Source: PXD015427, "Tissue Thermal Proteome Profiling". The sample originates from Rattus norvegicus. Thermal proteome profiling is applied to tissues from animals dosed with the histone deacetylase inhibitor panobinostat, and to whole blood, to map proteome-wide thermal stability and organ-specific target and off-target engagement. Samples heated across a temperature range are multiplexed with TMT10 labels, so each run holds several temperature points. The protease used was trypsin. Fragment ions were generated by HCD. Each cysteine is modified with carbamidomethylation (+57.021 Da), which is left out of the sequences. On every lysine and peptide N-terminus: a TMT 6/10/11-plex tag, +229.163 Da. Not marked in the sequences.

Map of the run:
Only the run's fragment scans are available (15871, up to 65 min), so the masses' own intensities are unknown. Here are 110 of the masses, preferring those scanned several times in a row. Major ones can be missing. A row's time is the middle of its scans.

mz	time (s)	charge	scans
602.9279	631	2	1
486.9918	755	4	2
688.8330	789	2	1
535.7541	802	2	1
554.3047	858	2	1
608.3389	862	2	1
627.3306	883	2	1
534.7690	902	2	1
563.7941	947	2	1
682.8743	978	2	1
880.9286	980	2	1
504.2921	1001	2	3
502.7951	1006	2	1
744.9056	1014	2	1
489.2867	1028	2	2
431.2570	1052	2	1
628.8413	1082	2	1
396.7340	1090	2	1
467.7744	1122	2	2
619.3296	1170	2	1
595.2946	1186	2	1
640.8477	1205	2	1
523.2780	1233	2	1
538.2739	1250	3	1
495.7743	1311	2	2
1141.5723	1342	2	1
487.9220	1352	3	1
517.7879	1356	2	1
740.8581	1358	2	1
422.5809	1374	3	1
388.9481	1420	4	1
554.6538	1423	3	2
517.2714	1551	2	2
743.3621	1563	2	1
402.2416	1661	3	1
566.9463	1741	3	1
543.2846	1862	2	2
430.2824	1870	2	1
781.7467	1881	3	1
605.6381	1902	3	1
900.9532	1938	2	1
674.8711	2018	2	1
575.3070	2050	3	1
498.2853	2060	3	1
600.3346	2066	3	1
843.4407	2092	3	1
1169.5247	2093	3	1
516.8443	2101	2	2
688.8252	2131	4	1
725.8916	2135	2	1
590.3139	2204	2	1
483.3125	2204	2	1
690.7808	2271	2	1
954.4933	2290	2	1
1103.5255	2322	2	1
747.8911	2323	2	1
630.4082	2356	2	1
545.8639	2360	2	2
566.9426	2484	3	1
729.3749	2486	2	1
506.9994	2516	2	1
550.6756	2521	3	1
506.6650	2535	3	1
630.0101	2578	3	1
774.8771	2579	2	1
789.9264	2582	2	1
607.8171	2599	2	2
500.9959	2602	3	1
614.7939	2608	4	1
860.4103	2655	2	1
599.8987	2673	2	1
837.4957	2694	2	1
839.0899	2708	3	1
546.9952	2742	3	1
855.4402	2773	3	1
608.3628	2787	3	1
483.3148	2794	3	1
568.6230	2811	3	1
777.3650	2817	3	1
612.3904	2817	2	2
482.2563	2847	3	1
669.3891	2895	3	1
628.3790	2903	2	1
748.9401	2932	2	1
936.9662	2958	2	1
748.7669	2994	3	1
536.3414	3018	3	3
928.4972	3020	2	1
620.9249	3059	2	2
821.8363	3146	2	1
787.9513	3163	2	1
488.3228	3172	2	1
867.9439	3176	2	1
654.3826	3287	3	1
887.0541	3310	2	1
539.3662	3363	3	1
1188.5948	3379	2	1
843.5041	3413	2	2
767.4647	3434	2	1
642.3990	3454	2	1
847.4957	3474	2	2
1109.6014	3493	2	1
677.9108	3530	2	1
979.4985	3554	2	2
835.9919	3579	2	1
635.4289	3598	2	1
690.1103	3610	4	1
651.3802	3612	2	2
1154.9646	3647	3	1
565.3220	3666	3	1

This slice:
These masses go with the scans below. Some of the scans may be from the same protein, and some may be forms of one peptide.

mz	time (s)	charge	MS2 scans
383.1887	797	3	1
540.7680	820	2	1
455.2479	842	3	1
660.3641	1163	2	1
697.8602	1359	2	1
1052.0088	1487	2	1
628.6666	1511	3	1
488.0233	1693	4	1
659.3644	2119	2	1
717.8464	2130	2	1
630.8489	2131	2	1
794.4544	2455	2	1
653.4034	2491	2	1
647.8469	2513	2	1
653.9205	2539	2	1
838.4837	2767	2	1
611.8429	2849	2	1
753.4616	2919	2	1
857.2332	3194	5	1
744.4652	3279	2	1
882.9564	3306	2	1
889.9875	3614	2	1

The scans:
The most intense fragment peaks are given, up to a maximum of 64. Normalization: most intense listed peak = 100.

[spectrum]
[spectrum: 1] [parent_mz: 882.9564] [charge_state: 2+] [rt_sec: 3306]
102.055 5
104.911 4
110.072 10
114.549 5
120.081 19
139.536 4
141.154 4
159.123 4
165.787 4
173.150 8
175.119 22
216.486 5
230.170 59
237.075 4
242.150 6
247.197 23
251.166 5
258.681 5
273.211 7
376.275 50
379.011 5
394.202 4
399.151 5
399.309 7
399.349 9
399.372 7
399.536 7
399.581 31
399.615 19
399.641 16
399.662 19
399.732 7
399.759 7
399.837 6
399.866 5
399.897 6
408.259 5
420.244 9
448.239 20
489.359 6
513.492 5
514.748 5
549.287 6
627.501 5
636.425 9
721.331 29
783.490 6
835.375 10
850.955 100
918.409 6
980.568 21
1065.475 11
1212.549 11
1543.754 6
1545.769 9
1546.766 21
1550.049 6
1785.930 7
Peak assignments:
ion	m/z
F immonium	120.081
tag ion	230.170
y1+	376.275
a1+	420.244
b1+	448.239
y2+	489.359
b2+	549.287
y3+	636.425
b4+	721.331
y4+	783.490
b5+	835.375
parent-CH4SO++	850.955
b6-CH4SO+	918.409
y6-CH4SO+	980.568
b7-CH4SO+	1065.475
b8-CH4SO+	1212.549
Candidate peptides: {"W[Dioxidation]TGDNM[Oxidation]FFIK": "90%"}

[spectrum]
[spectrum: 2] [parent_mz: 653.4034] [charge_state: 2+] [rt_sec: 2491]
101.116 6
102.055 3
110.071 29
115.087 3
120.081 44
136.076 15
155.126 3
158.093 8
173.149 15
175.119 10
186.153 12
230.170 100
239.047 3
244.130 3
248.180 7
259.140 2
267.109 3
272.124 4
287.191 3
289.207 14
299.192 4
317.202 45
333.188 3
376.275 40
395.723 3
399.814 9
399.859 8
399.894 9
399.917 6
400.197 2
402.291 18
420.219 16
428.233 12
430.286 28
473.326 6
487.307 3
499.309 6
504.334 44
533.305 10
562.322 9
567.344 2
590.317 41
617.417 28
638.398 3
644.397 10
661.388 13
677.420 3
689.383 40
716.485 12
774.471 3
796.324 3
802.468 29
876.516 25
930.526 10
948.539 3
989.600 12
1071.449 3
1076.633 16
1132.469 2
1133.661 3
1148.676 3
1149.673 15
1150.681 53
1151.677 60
Peak assignments:
ion	m/z
tag ion	230.170
a1+	289.207
b1+	317.202
y1+	376.275
a2+	402.291
b2+	430.286
y2-NH3+	487.307
y2+	504.334
a3+	562.322
b3+	590.317
y3+	617.417
parent-H2O++	644.397
a4+	661.388
b4+	689.383
y4+	716.485
a5+	774.471
b5+	802.468
y5+	876.516
b6+	930.526
y6+	989.600
Candidate peptides: {"SICVIQK": "99%"}

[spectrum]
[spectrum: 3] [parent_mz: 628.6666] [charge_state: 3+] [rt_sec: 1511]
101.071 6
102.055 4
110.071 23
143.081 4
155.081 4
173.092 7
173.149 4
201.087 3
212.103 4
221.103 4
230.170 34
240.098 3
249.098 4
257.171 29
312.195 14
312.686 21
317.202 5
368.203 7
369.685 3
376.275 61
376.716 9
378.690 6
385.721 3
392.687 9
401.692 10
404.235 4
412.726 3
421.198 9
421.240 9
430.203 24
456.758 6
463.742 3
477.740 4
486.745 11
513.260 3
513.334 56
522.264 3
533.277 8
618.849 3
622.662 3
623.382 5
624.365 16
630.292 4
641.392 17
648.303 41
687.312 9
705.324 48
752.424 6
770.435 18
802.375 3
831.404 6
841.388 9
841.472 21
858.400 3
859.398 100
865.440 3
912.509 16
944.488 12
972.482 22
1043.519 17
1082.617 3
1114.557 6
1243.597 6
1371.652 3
Peak assignments:
ion	m/z
Q immonium	101.071
E immonium	102.055
H immonium	110.071
int AA	143.081
int GP	155.081
int AE-CO	173.092
int AE	201.087
int GPG	212.103
tag ion	230.170
y2++	257.171
y3-NH3++	312.686
b1+	317.202
y1+	376.275
y4-H2O++	376.716
y4++	385.721
b2+	404.235
y5-NH3++	412.726
y5++	421.240
y6++	456.758
y2+	513.334
b3+	533.277
y10++	618.849
parent-H2O+++	622.662
y3-H2O+	623.382
y3-NH3+	624.365
b4-H2O+	630.292
y3+	641.392
b4+	648.303
b5-H2O+	687.312
b5+	705.324
y4-H2O+	752.424
y4+	770.435
b6+	802.375
a7+	831.404
b7-H2O+	841.388
y5+	841.472
b7+	859.398
y6+	912.509
a8+	944.488
b8+	972.482
b9+	1043.519
y8+	1082.617
b10+	1114.557
b11+	1243.597
b12+	1371.652
Candidate peptides: {"SSEDGPGLAAEQHK": "99%"}

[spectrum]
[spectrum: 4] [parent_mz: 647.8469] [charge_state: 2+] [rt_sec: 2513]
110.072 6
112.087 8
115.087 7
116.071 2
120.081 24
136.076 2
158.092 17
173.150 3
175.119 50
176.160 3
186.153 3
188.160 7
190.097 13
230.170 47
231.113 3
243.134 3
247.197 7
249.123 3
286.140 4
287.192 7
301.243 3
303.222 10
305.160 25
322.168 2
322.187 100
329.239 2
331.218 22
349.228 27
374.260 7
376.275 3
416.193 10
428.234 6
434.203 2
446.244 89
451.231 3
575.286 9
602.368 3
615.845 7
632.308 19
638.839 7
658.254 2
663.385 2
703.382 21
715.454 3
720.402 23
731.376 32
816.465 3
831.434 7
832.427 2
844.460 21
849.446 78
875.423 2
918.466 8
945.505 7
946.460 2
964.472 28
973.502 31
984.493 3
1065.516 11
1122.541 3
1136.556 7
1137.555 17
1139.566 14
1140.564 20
Peak assignments:
ion	m/z
R-NH3 immonium	112.087
F immonium	120.081
y1-NH3+	158.092
y1+	175.119
tag ion	230.170
int IE	243.134
int EGV	286.140
a1+	303.222
y2-NH3+	305.160
y2+	322.187
b1+	331.218
b2-H2O+	428.234
y3-NH3+	434.203
b2+	446.244
y3+	451.231
b3+	575.286
b4+	632.308
parent-H2O++	638.839
y5+	663.385
y6-NH3+	703.382
y6+	720.402
b5+	731.376
a6+	816.465
y7-H2O+	831.434
b6+	844.460
y7+	849.446
a7+	945.505
y8-H2O+	946.460
y8+	964.472
b7+	973.502
Candidate peptides: {"TN[Deamidated]EGVIEFR": "99%"}

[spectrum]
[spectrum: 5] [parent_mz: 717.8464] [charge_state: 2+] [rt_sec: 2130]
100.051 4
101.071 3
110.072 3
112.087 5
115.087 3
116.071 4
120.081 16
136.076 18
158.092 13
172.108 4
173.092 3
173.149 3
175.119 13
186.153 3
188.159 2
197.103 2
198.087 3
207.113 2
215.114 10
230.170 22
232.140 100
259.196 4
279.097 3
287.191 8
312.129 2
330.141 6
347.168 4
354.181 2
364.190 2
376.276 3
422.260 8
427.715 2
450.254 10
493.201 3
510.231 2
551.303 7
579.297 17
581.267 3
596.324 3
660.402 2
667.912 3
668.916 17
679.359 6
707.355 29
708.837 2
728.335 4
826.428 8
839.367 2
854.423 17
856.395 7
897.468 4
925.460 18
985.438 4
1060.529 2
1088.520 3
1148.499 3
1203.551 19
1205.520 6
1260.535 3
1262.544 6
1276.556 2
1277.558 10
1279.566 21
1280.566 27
Peak assignments:
ion	m/z
Q immonium	101.071
R-NH3 immonium	112.087
F immonium	120.081
Y immonium	136.076
y1-NH3+	158.092
y1+	175.119
y2-NH3+	215.114
tag ion	230.170
y2+	232.140
a1+	259.196
int YD	279.097
b1+	287.191
y3-NH3+	330.141
y3+	347.168
a2+	422.260
b2+	450.254
y4-NH3+	493.201
y4+	510.231
a3+	551.303
b3+	579.297
y5+	581.267
a4+	679.359
b4+	707.355
parent-H2O++	708.837
y6+	728.335
a5+	826.428
y7-NH3+	839.367
b5+	854.423
y7+	856.395
a6+	897.468
b6+	925.460
y8+	985.438
a7+	1060.529
b7+	1088.520
y9+	1148.499
b8+	1203.551
Candidate peptides: {"GYEQFAYDGR": "99%"}

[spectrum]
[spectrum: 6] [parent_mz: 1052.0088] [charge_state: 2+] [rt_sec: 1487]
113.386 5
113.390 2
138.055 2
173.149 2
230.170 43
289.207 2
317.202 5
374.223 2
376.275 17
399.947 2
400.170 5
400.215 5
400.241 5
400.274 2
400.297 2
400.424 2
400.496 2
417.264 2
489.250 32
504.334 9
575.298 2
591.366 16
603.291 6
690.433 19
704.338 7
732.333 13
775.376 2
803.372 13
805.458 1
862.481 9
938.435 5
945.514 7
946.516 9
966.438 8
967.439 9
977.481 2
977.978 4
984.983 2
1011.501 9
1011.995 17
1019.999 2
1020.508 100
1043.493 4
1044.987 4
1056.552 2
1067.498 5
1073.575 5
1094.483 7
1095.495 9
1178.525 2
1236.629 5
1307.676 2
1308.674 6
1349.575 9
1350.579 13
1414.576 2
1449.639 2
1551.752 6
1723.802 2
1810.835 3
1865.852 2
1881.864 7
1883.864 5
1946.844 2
Peak assignments:
ion	m/z
tag ion	230.170
a1+	289.207
b1+	317.202
b2+	374.223
y1+	376.275
b3+	489.250
y2+	504.334
a4+	575.298
y3+	591.366
b4+	603.291
y4+	690.433
a5+	704.338
b5+	732.333
a6+	775.376
b6+	803.372
y5+	805.458
y6+	862.481
a7+	938.435
y7-CH4SO+	945.514
b7+	966.438
b7+ 13C	967.439
parent-CH4SO++	1019.999
parent-NH3++	1043.493
y8-CH4SO+	1073.575
b8+	1094.483
b8+ 13C	1095.495
y10-CH4SO+	1307.676
b11-CH4SO+	1349.575
b11-CH4SO+ 13C	1350.579
Candidate peptides: {"SGDNEAYQM[Oxidation]GDVSQK": "99%"}

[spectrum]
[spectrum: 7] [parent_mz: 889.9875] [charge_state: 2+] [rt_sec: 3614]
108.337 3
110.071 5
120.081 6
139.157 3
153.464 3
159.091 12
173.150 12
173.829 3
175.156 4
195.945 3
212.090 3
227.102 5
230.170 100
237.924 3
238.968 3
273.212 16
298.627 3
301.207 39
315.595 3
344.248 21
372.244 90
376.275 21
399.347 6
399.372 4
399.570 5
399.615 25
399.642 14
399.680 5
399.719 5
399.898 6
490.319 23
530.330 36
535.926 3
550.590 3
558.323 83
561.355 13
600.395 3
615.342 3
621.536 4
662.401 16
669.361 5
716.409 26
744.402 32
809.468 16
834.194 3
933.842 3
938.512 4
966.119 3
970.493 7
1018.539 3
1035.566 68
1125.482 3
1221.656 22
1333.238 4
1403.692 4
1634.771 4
Peak assignments:
ion	m/z
F immonium	120.081
W immonium	159.091
int PE	227.102
tag ion	230.170
a1+	273.212
b1+	301.207
a2+	344.248
b2+	372.244
y1+	376.275
y2+	490.319
a3+	530.330
b3+	558.323
y3+	561.355
y4+	662.401
a4+	716.409
b4+	744.402
y5+	809.468
y6+	938.512
b6+	970.493
y7-NH3+	1018.539
y7+	1035.566
y8+	1221.656
b10+	1403.692
Candidate peptides: {"AAWWPEFTANK": "99%"}

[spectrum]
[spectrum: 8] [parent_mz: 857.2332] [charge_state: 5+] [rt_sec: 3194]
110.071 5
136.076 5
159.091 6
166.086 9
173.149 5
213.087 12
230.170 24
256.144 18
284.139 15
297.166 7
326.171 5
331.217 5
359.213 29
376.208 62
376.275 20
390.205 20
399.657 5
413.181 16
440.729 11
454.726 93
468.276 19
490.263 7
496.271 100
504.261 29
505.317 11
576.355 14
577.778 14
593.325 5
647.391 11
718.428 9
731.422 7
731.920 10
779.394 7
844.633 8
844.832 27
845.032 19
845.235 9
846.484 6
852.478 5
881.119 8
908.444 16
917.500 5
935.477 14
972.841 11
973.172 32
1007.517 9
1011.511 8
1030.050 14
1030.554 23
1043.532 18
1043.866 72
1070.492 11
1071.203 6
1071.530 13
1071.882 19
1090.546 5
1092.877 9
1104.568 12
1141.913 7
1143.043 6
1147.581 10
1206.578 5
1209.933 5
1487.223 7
Peak assignments:
ion	m/z
H immonium	110.071
Y immonium	136.076
W immonium	159.091
int PD	213.087
tag ion	230.170
int PW-CO	256.144
int PW	284.139
b3++	297.166
int PDL	326.171
a1+	331.217
b1+	359.213
y1+	376.275
b4++	390.205
int PWE	413.181
b5++	454.726
a2+	468.276
b2+	496.271
b6++	504.261
y2+	505.317
y3+	576.355
b7++	577.778
b3+	593.325
y4+	647.391
y5+	718.428
y9++	731.422
y9++ 13C	731.920
y6+	846.484
y11++	852.478
b5+	908.444
y20+++	972.841
y20+++ 13C	973.172
b6+	1007.517
y14++	1030.050
y14++ 13C	1030.554
y22+++	1043.532
b7-CH4SO+	1090.546
y8+	1104.568
Candidate peptides: {"EHPWEVM[Oxidation]PDLYFYRDPEEIEKEEQAAAEK": "99%"}

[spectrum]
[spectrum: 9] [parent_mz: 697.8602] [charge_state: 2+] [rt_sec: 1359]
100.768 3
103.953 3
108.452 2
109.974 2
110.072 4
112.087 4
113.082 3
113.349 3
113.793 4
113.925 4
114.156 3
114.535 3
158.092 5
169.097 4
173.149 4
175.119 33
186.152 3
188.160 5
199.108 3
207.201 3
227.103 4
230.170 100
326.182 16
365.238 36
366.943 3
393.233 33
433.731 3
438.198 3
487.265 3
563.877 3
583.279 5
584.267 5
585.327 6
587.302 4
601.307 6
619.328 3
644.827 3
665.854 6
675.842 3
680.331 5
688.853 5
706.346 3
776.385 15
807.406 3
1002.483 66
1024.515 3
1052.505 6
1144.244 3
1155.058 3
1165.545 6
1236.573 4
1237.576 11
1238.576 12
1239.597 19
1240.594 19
Peak assignments:
ion	m/z
R-NH3 immonium	112.087
y1-NH3+	158.092
int PA	169.097
y1+	175.119
int PE-CO	199.108
int PE	227.103
tag ion	230.170
y3-NH3+	326.182
a1+	365.238
b1+	393.233
y5+	487.265
b3+	619.328
parent-H2O++	688.853
y8+	776.385
b5+	807.406
y10+	1002.483
a8+	1024.515
b8+	1052.505
Candidate peptides: {"YPESTTGSPAR": "98%"}

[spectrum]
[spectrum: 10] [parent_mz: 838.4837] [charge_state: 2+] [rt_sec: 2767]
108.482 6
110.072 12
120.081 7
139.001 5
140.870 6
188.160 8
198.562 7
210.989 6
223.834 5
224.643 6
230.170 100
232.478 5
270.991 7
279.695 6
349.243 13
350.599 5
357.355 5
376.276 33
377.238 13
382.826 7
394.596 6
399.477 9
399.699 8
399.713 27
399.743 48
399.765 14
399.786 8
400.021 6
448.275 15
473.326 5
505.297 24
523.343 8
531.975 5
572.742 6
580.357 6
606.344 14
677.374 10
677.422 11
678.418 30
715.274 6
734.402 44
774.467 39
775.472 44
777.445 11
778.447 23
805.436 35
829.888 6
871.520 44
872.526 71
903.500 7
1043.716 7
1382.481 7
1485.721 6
Peak assignments:
ion	m/z
F immonium	120.081
tag ion	230.170
a1+	349.243
y1+	376.276
b1+	377.238
b2+	448.275
b3+	505.297
y2+	523.343
y3+	580.357
b4+	606.344
b5+	677.374
y4+	677.422
b6+	734.402
y5+	774.467
a7+	777.445
b7+	805.436
y6+	871.520
Candidate peptides: {"FAGTAGAPPPGFK": "99%"}

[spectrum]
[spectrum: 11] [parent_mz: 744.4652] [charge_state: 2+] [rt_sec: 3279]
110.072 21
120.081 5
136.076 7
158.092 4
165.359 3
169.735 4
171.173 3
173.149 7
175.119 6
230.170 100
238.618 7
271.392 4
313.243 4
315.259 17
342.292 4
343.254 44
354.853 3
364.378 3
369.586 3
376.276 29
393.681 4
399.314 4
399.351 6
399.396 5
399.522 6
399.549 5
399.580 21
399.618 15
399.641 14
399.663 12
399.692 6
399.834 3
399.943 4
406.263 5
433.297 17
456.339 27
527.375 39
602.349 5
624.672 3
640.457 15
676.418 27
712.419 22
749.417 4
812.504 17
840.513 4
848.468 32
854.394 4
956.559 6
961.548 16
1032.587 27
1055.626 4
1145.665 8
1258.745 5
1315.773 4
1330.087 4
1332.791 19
Peak assignments:
ion	m/z
tag ion	230.170
a1+	315.259
b1+	343.254
y1+	376.276
y2+	433.297
b2+	456.339
b3+	527.375
b4+	640.457
y5+	676.418
b6+	812.504
y7+	848.468
b8+	956.559
y8+	961.548
y9+	1032.587
b9+	1055.626
y10+	1145.665
Candidate peptides: {"LLALGDSGVGK": "99%"}

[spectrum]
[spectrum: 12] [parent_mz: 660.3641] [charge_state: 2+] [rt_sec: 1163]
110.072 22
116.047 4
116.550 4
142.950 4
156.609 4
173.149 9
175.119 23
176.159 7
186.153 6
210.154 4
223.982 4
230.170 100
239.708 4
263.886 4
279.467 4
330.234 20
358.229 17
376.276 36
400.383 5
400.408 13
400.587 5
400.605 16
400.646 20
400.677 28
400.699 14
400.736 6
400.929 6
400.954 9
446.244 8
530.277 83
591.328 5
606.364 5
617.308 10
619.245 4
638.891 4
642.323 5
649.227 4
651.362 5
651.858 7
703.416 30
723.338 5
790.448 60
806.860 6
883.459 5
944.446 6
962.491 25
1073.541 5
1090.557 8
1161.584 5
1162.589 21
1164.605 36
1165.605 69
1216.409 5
Peak assignments:
ion	m/z
tag ion	230.170
a1+	330.234
b1+	358.229
y1+	376.276
b3+	530.277
y3+	606.364
b4+	617.308
parent-H2O++	651.362
parent-NH3++	651.858
y4+	703.416
y5+	790.448
b7+	944.446
y7+	962.491
Candidate peptides: {"QGDSPTEK": "95%"}

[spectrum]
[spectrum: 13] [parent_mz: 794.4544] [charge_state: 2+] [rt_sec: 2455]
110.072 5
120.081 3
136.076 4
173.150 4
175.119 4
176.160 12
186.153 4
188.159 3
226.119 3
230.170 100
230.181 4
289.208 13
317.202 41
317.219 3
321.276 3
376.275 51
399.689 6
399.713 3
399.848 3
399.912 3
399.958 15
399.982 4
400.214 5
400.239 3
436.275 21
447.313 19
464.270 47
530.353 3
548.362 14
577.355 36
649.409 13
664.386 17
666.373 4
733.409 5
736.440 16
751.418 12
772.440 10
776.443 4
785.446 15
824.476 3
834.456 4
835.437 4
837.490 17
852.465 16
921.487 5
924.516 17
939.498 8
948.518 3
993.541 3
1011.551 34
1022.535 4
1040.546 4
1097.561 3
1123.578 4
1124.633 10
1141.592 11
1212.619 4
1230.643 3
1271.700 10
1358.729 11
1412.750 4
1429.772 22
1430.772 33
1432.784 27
Peak assignments:
ion	m/z
F immonium	120.081
tag ion	230.170
a1+	289.208
b1+	317.202
y1+	376.275
a2+	436.275
y2+	447.313
b2+	464.270
y3-H2O+	530.353
y3+	548.362
b3+	577.355
y4+	649.409
b4+	664.386
b5-H2O+	733.409
y5+	736.440
b5+	751.418
parent-H2O++	785.446
a6+	824.476
b6-H2O+	834.456
y6+	837.490
b6+	852.465
b7-H2O+	921.487
y7+	924.516
b7+	939.498
y8-H2O+	993.541
y8+	1011.551
b8-H2O+	1022.535
b8+	1040.546
b9-H2O+	1123.578
y9+	1124.633
b9+	1141.592
b10+	1212.619
y10+	1271.700
Candidate peptides: {"SFLSSTSTTAK": "99%"}

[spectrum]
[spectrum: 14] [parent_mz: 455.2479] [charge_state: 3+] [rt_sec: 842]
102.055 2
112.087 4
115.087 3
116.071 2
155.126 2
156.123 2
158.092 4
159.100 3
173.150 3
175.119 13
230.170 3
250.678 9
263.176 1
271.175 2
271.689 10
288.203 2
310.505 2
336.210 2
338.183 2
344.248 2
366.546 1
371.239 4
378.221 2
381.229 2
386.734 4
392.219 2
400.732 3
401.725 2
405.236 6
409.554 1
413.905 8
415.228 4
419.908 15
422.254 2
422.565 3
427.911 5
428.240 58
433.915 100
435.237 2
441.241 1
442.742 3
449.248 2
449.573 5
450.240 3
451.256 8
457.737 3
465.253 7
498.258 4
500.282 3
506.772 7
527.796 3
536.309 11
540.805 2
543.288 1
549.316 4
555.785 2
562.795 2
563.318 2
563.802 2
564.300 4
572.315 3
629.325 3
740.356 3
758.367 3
Peak assignments:
ion	m/z
E immonium	102.055
R-NH3 immonium	112.087
y1-NH3+	158.092
y1+	175.119
tag ion	230.170
b2-NH3++	263.176
y2-NH3+	271.175
b2++	271.689
y2+	288.203
b3++	336.210
y3-CH4SO+	371.239
b4-NH3++	392.219
b4++	400.732
parent-CH4SO+++	433.915
y3+	435.237
parent-H2O+++	449.248
parent-NH3+++	449.573
b5++	465.253
y4-CH4SO+	500.282
y5-CH4SO+	629.325
y6-CH4SO+	758.367
Candidate peptides: {"RREEEM[Oxidation]IR": "90%"}

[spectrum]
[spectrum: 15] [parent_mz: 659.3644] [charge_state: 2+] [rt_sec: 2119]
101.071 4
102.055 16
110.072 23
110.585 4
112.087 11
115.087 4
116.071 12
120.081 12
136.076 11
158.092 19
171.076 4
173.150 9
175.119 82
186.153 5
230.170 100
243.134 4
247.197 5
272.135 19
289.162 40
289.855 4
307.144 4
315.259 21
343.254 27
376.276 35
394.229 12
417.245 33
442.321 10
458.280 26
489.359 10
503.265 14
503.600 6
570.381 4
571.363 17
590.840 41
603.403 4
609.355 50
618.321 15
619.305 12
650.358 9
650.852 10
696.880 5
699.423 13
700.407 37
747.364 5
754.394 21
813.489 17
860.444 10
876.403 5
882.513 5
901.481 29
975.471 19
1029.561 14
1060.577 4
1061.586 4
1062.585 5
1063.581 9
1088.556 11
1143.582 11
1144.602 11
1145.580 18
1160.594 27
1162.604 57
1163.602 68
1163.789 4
Peak assignments:
ion	m/z
Q immonium	101.071
E immonium	102.055
R-NH3 immonium	112.087
y1-NH3+	158.092
y1+	175.119
tag ion	230.170
a1+	315.259
b1+	343.254
y3+	417.245
b2+	442.321
b3+	570.381
y5+	619.305
parent-H2O++	650.358
parent-NH3++	650.852
b4+	699.423
y7+	876.403
b6+	901.481
y8+	975.471
Candidate peptides: {"IVQESDLER": "99%"}

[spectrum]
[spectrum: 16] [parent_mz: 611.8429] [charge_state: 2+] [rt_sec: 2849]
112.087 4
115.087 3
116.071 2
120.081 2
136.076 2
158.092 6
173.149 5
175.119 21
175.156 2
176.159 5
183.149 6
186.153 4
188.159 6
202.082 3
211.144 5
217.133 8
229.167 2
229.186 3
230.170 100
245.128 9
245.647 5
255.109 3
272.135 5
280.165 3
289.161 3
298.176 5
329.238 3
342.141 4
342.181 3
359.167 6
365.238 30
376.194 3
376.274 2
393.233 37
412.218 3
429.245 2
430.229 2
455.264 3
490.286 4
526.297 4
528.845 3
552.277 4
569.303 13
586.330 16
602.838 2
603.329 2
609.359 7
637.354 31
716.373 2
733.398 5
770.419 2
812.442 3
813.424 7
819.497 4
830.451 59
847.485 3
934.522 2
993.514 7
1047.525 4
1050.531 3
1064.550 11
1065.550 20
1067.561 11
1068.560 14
Peak assignments:
ion	m/z
R-NH3 immonium	112.087
F immonium	120.081
Y immonium	136.076
y1-NH3+	158.092
y1+	175.119
int PL-CO	183.149
int SN	202.082
int PL	211.144
int PF-CO	217.133
tag ion	230.170
int PF	245.128
y2-NH3+	272.135
int PLS-H2O	280.165
y2+	289.161
int PLS	298.176
int PFP	342.181
y3-NH3+	359.167
a1+	365.238
y3+	376.194
b1+	393.233
int PLSN	412.218
int PFPL	455.264
b2+	490.286
y5-NH3+	569.303
y5+	586.330
parent-H2O++	602.838
parent-NH3++	603.329
a3+	609.359
b3+	637.354
y6-NH3+	716.373
y6+	733.398
y7-H2O+	812.442
y7-NH3+	813.424
a5+	819.497
y7+	830.451
b5+	847.485
b6+	934.522
Candidate peptides: {"YPFPLSNR": "99%"}

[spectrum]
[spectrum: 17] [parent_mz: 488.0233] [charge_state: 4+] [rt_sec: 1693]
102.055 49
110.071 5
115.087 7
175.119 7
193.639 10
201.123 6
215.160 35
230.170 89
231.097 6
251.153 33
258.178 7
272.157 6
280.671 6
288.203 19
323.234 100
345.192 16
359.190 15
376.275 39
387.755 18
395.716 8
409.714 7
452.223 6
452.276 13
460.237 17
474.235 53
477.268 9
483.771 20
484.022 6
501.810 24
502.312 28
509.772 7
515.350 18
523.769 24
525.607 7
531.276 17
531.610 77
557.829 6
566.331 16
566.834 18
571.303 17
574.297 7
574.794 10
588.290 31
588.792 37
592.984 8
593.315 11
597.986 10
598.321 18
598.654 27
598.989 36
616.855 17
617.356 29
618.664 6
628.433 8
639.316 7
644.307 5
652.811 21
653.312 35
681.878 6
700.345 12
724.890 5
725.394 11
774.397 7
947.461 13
Peak assignments:
ion	m/z
E immonium	102.055
b1++	193.639
tag ion	230.170
int ET	231.097
b2++	251.153
y2-NH3++	258.178
y3++	323.234
b4++	359.190
y1+	376.275
y4++	387.755
b5++	409.714
y5++	452.276
b6++	474.235
parent-NH3++++	483.771
parent-NH3++++ 13C	484.022
y6++	501.810
y6++ 13C	502.312
y2-NH3+	515.350
b7++	523.769
y7++	566.331
y7++ 13C	566.834
b3-NH3+	571.303
b8++	588.290
b8++ 13C	588.792
y8++	616.855
y3-NH3+	628.433
b9++	652.811
b4-NH3+	700.345
y10++	724.890
b6+	947.461
Candidate peptides: {"RDSETEVEELRK": "99%"}

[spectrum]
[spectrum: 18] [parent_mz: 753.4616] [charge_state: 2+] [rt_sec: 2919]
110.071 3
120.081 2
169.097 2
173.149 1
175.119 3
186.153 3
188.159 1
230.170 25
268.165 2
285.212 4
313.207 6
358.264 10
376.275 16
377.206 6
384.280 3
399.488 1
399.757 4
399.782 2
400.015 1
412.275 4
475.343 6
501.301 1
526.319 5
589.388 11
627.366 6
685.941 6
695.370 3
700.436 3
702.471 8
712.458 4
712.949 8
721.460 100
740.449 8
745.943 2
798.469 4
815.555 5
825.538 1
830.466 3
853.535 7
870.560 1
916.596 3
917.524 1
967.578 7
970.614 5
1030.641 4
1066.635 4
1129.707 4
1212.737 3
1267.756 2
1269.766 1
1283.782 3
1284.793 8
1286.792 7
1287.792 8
Peak assignments:
ion	m/z
tag ion	230.170
y1-H2O+	358.264
y1+	376.275
b1+	377.206
b2-CH4SO+	412.275
y2+	475.343
b3-CH4SO+	526.319
y3+	589.388
b4-CH4SO+	627.366
y4+	702.471
parent-CH4SO++	721.460
b5-CH4SO+	740.449
y5+	815.555
b6-CH4SO+	853.535
y6+	916.596
b6+	917.524
b7-CH4SO+	967.578
y7+	1030.641
y8+	1129.707
Candidate peptides: {"M[Oxidation]VNTLLNVK": "99%"}

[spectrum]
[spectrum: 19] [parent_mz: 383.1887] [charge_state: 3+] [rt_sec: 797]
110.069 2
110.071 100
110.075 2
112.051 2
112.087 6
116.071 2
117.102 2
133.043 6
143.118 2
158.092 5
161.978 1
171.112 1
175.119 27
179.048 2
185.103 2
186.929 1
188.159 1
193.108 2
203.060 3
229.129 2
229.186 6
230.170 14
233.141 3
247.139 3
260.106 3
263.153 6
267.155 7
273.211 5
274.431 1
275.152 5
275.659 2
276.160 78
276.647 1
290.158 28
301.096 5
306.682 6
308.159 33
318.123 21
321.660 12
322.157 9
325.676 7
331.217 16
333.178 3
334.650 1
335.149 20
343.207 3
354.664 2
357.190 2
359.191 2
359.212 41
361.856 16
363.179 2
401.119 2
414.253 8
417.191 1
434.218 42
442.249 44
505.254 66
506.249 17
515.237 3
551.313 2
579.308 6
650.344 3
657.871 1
Peak assignments:
ion	m/z
H immonium	110.071
R-NH3 immonium	112.087
C(cam) immonium	133.043
int AV-CO	143.118
y1-NH3+	158.092
int AV	171.112
y1+	175.119
tag ion	230.170
int VC	260.106
y2-NH3+	318.123
y5++	321.660
b3++	322.157
a1+	331.217
y2+	335.149
b1+	359.212
parent-CH4SO+++	361.856
y3-NH3+	417.191
y3+	434.218
b2-CH4SO+	442.249
y4+	505.254
b2+	506.249
b3-CH4SO+	579.308
b4-CH4SO+	650.344
Candidate peptides: {"EM[Oxidation]HAVCR": "98%"}

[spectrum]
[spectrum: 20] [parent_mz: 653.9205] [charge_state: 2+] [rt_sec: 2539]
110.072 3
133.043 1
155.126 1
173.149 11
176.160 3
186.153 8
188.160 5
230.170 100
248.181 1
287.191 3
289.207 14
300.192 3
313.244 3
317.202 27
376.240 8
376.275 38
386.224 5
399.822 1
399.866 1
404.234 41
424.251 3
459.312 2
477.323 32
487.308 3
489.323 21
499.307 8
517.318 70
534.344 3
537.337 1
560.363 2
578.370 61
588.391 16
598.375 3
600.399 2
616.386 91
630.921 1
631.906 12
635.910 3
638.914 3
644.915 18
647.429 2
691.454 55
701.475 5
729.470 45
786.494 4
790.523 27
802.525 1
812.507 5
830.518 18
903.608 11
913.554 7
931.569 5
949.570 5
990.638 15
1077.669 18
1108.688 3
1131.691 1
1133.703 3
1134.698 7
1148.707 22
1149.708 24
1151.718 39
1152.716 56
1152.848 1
Peak assignments:
ion	m/z
tag ion	230.170
a1+	289.207
int SLV	300.192
b1+	317.202
a2+	376.240
y1+	376.275
b2-H2O+	386.224
b2+	404.234
y2-H2O+	459.312
y2+	477.323
y7-NH3++	487.308
a3+	489.323
b3-H2O+	499.307
b3+	517.318
y3-H2O+	560.363
y3+	578.370
a4+	588.391
b4-H2O+	598.375
b4+	616.386
parent-H2O++	644.915
y4+	691.454
a5+	701.475
b5+	729.470
y5+	790.523
a6+	802.525
b6-H2O+	812.507
b6+	830.518
y6+	903.608
b7-H2O+	913.554
b7+	931.569
y7+	990.638
Candidate peptides: {"SSLVITTK": "99%"}

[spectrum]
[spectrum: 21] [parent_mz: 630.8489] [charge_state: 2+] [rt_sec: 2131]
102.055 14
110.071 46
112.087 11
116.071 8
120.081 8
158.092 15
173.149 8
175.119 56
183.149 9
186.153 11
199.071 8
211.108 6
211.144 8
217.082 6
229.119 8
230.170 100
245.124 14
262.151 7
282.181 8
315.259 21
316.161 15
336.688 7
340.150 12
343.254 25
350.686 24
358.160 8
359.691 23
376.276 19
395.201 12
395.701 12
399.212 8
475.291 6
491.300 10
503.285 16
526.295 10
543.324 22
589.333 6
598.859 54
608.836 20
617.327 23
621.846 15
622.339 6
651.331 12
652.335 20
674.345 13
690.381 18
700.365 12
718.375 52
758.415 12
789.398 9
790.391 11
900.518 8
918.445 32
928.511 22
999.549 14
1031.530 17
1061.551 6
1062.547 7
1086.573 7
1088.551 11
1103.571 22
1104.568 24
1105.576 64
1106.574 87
Peak assignments:
ion	m/z
R-NH3 immonium	112.087
y1-NH3+	158.092
y1+	175.119
tag ion	230.170
y2-NH3+	245.124
y2+	262.151
int PLA	282.181
a1+	315.259
y3-NH3+	316.161
b1+	343.254
a2+	475.291
b2+	503.285
y5-NH3+	526.295
y5+	543.324
a3+	589.333
b3+	617.327
parent-H2O++	621.846
parent-NH3++	622.339
a4+	690.381
b4-H2O+	700.365
b4+	718.375
y7+	758.415
a6+	900.518
y8+	918.445
b6+	928.511
b7+	999.549
b8+	1086.573
Candidate peptides: {"LCNTPLASR": "99%"}

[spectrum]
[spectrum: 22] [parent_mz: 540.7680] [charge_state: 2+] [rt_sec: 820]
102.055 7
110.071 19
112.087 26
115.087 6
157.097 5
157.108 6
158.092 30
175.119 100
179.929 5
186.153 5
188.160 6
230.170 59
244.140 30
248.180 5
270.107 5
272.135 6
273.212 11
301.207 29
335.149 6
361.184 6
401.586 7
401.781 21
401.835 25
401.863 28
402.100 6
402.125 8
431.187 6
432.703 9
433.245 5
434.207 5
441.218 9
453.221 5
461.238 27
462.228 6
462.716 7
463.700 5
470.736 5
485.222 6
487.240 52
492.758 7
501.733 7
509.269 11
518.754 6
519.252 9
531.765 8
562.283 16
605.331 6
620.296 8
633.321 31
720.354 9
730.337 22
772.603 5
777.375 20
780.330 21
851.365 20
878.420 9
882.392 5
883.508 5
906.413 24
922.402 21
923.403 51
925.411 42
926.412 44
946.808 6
Peak assignments:
ion	m/z
E immonium	102.055
R-NH3 immonium	112.087
y1-H2O+	157.108
y1-NH3+	158.092
y1+	175.119
tag ion	230.170
a1+	273.212
b1+	301.207
y3+	361.184
y4-NH3+	431.187
a2+	433.245
b2+	461.238
y5+	519.252
parent-H2O++	531.765
b3+	562.283
a4+	605.331
y6+	620.296
b4+	633.321
b5+	720.354
b6+	777.375
y7+	780.330
a7+	878.420
b7+	906.413
Candidate peptides: {"ACTASGER": "99%"}

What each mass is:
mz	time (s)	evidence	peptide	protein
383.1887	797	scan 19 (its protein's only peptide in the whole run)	EM[Oxidation]HAVCR	Sod3 (rests on one peptide)
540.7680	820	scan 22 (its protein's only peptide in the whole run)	ACTASGER	Vwa1 (rests on one peptide)
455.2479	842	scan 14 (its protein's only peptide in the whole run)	RREEEM[Oxidation]IR	Pspc1 (rests on one peptide)
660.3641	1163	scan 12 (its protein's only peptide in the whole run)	QGDSPTEK	Birc2 (rests on one peptide)
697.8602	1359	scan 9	YPESTTGSPAR	Kcnab2
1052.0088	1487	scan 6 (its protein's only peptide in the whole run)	SGDNEAYQM[Oxidation]GDVSQK	Ssbp1 (rests on one peptide)
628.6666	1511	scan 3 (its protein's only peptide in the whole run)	SSEDGPGLAAEQHK	Mettl2 (rests on one peptide)
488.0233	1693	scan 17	RDSETEVEELRK	Oxr1
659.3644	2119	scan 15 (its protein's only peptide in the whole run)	IVQESDLER	Alg2 (rests on one peptide)
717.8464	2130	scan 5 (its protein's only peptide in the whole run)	GYEQFAYDGR	Rat MHC class I cell surface antigen mRNA (Q31265) (rests on one peptide)
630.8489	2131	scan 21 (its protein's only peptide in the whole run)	LCNTPLASR	Zfpl1 (rests on one peptide)
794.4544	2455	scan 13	SFLSSTSTTAK	Ppp1r12a
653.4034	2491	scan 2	SICVIQK	Msto1
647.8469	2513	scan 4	TN[Deamidated]EGVIEFR	Srsf6
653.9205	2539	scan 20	SSLVITTK	Kcnab2 (or a close relative)
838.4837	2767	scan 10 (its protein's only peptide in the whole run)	FAGTAGAPPPGFK	Saraf (rests on one peptide)
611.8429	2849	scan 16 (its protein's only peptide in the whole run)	YPFPLSNR	Pctp (rests on one peptide)
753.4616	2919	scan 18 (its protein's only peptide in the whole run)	M[Oxidation]VNTLLNVK	Dtd2 (rests on one peptide)
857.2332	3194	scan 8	EHPWEVM[Oxidation]PDLYFYRDPEEIEKEEQAAAEK	Rpsa
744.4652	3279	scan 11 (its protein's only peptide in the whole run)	LLALGDSGVGK	Rab27b (rests on one peptide)
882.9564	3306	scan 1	W[Dioxidation]TGDNM[Oxidation]FFIK	Oxr1
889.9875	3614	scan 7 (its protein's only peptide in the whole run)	AAWWPEFTANK	Acox3 (rests on one peptide)

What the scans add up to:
- Scans 1 and 17: 2 peptides of Oxidation resistance protein 1 (Oxr1, Q4V8B0). These scans cover residues 486-497 and 774-783 of its 839 residues.
- Scans 9 and 20: 2 peptides of Voltage-gated potassium channel subunit beta-2 (Kcnab2, P62483). These scans cover residues 2-12 and 111-118 of its 367 residues. 1 of the peptides could also come from a close relative.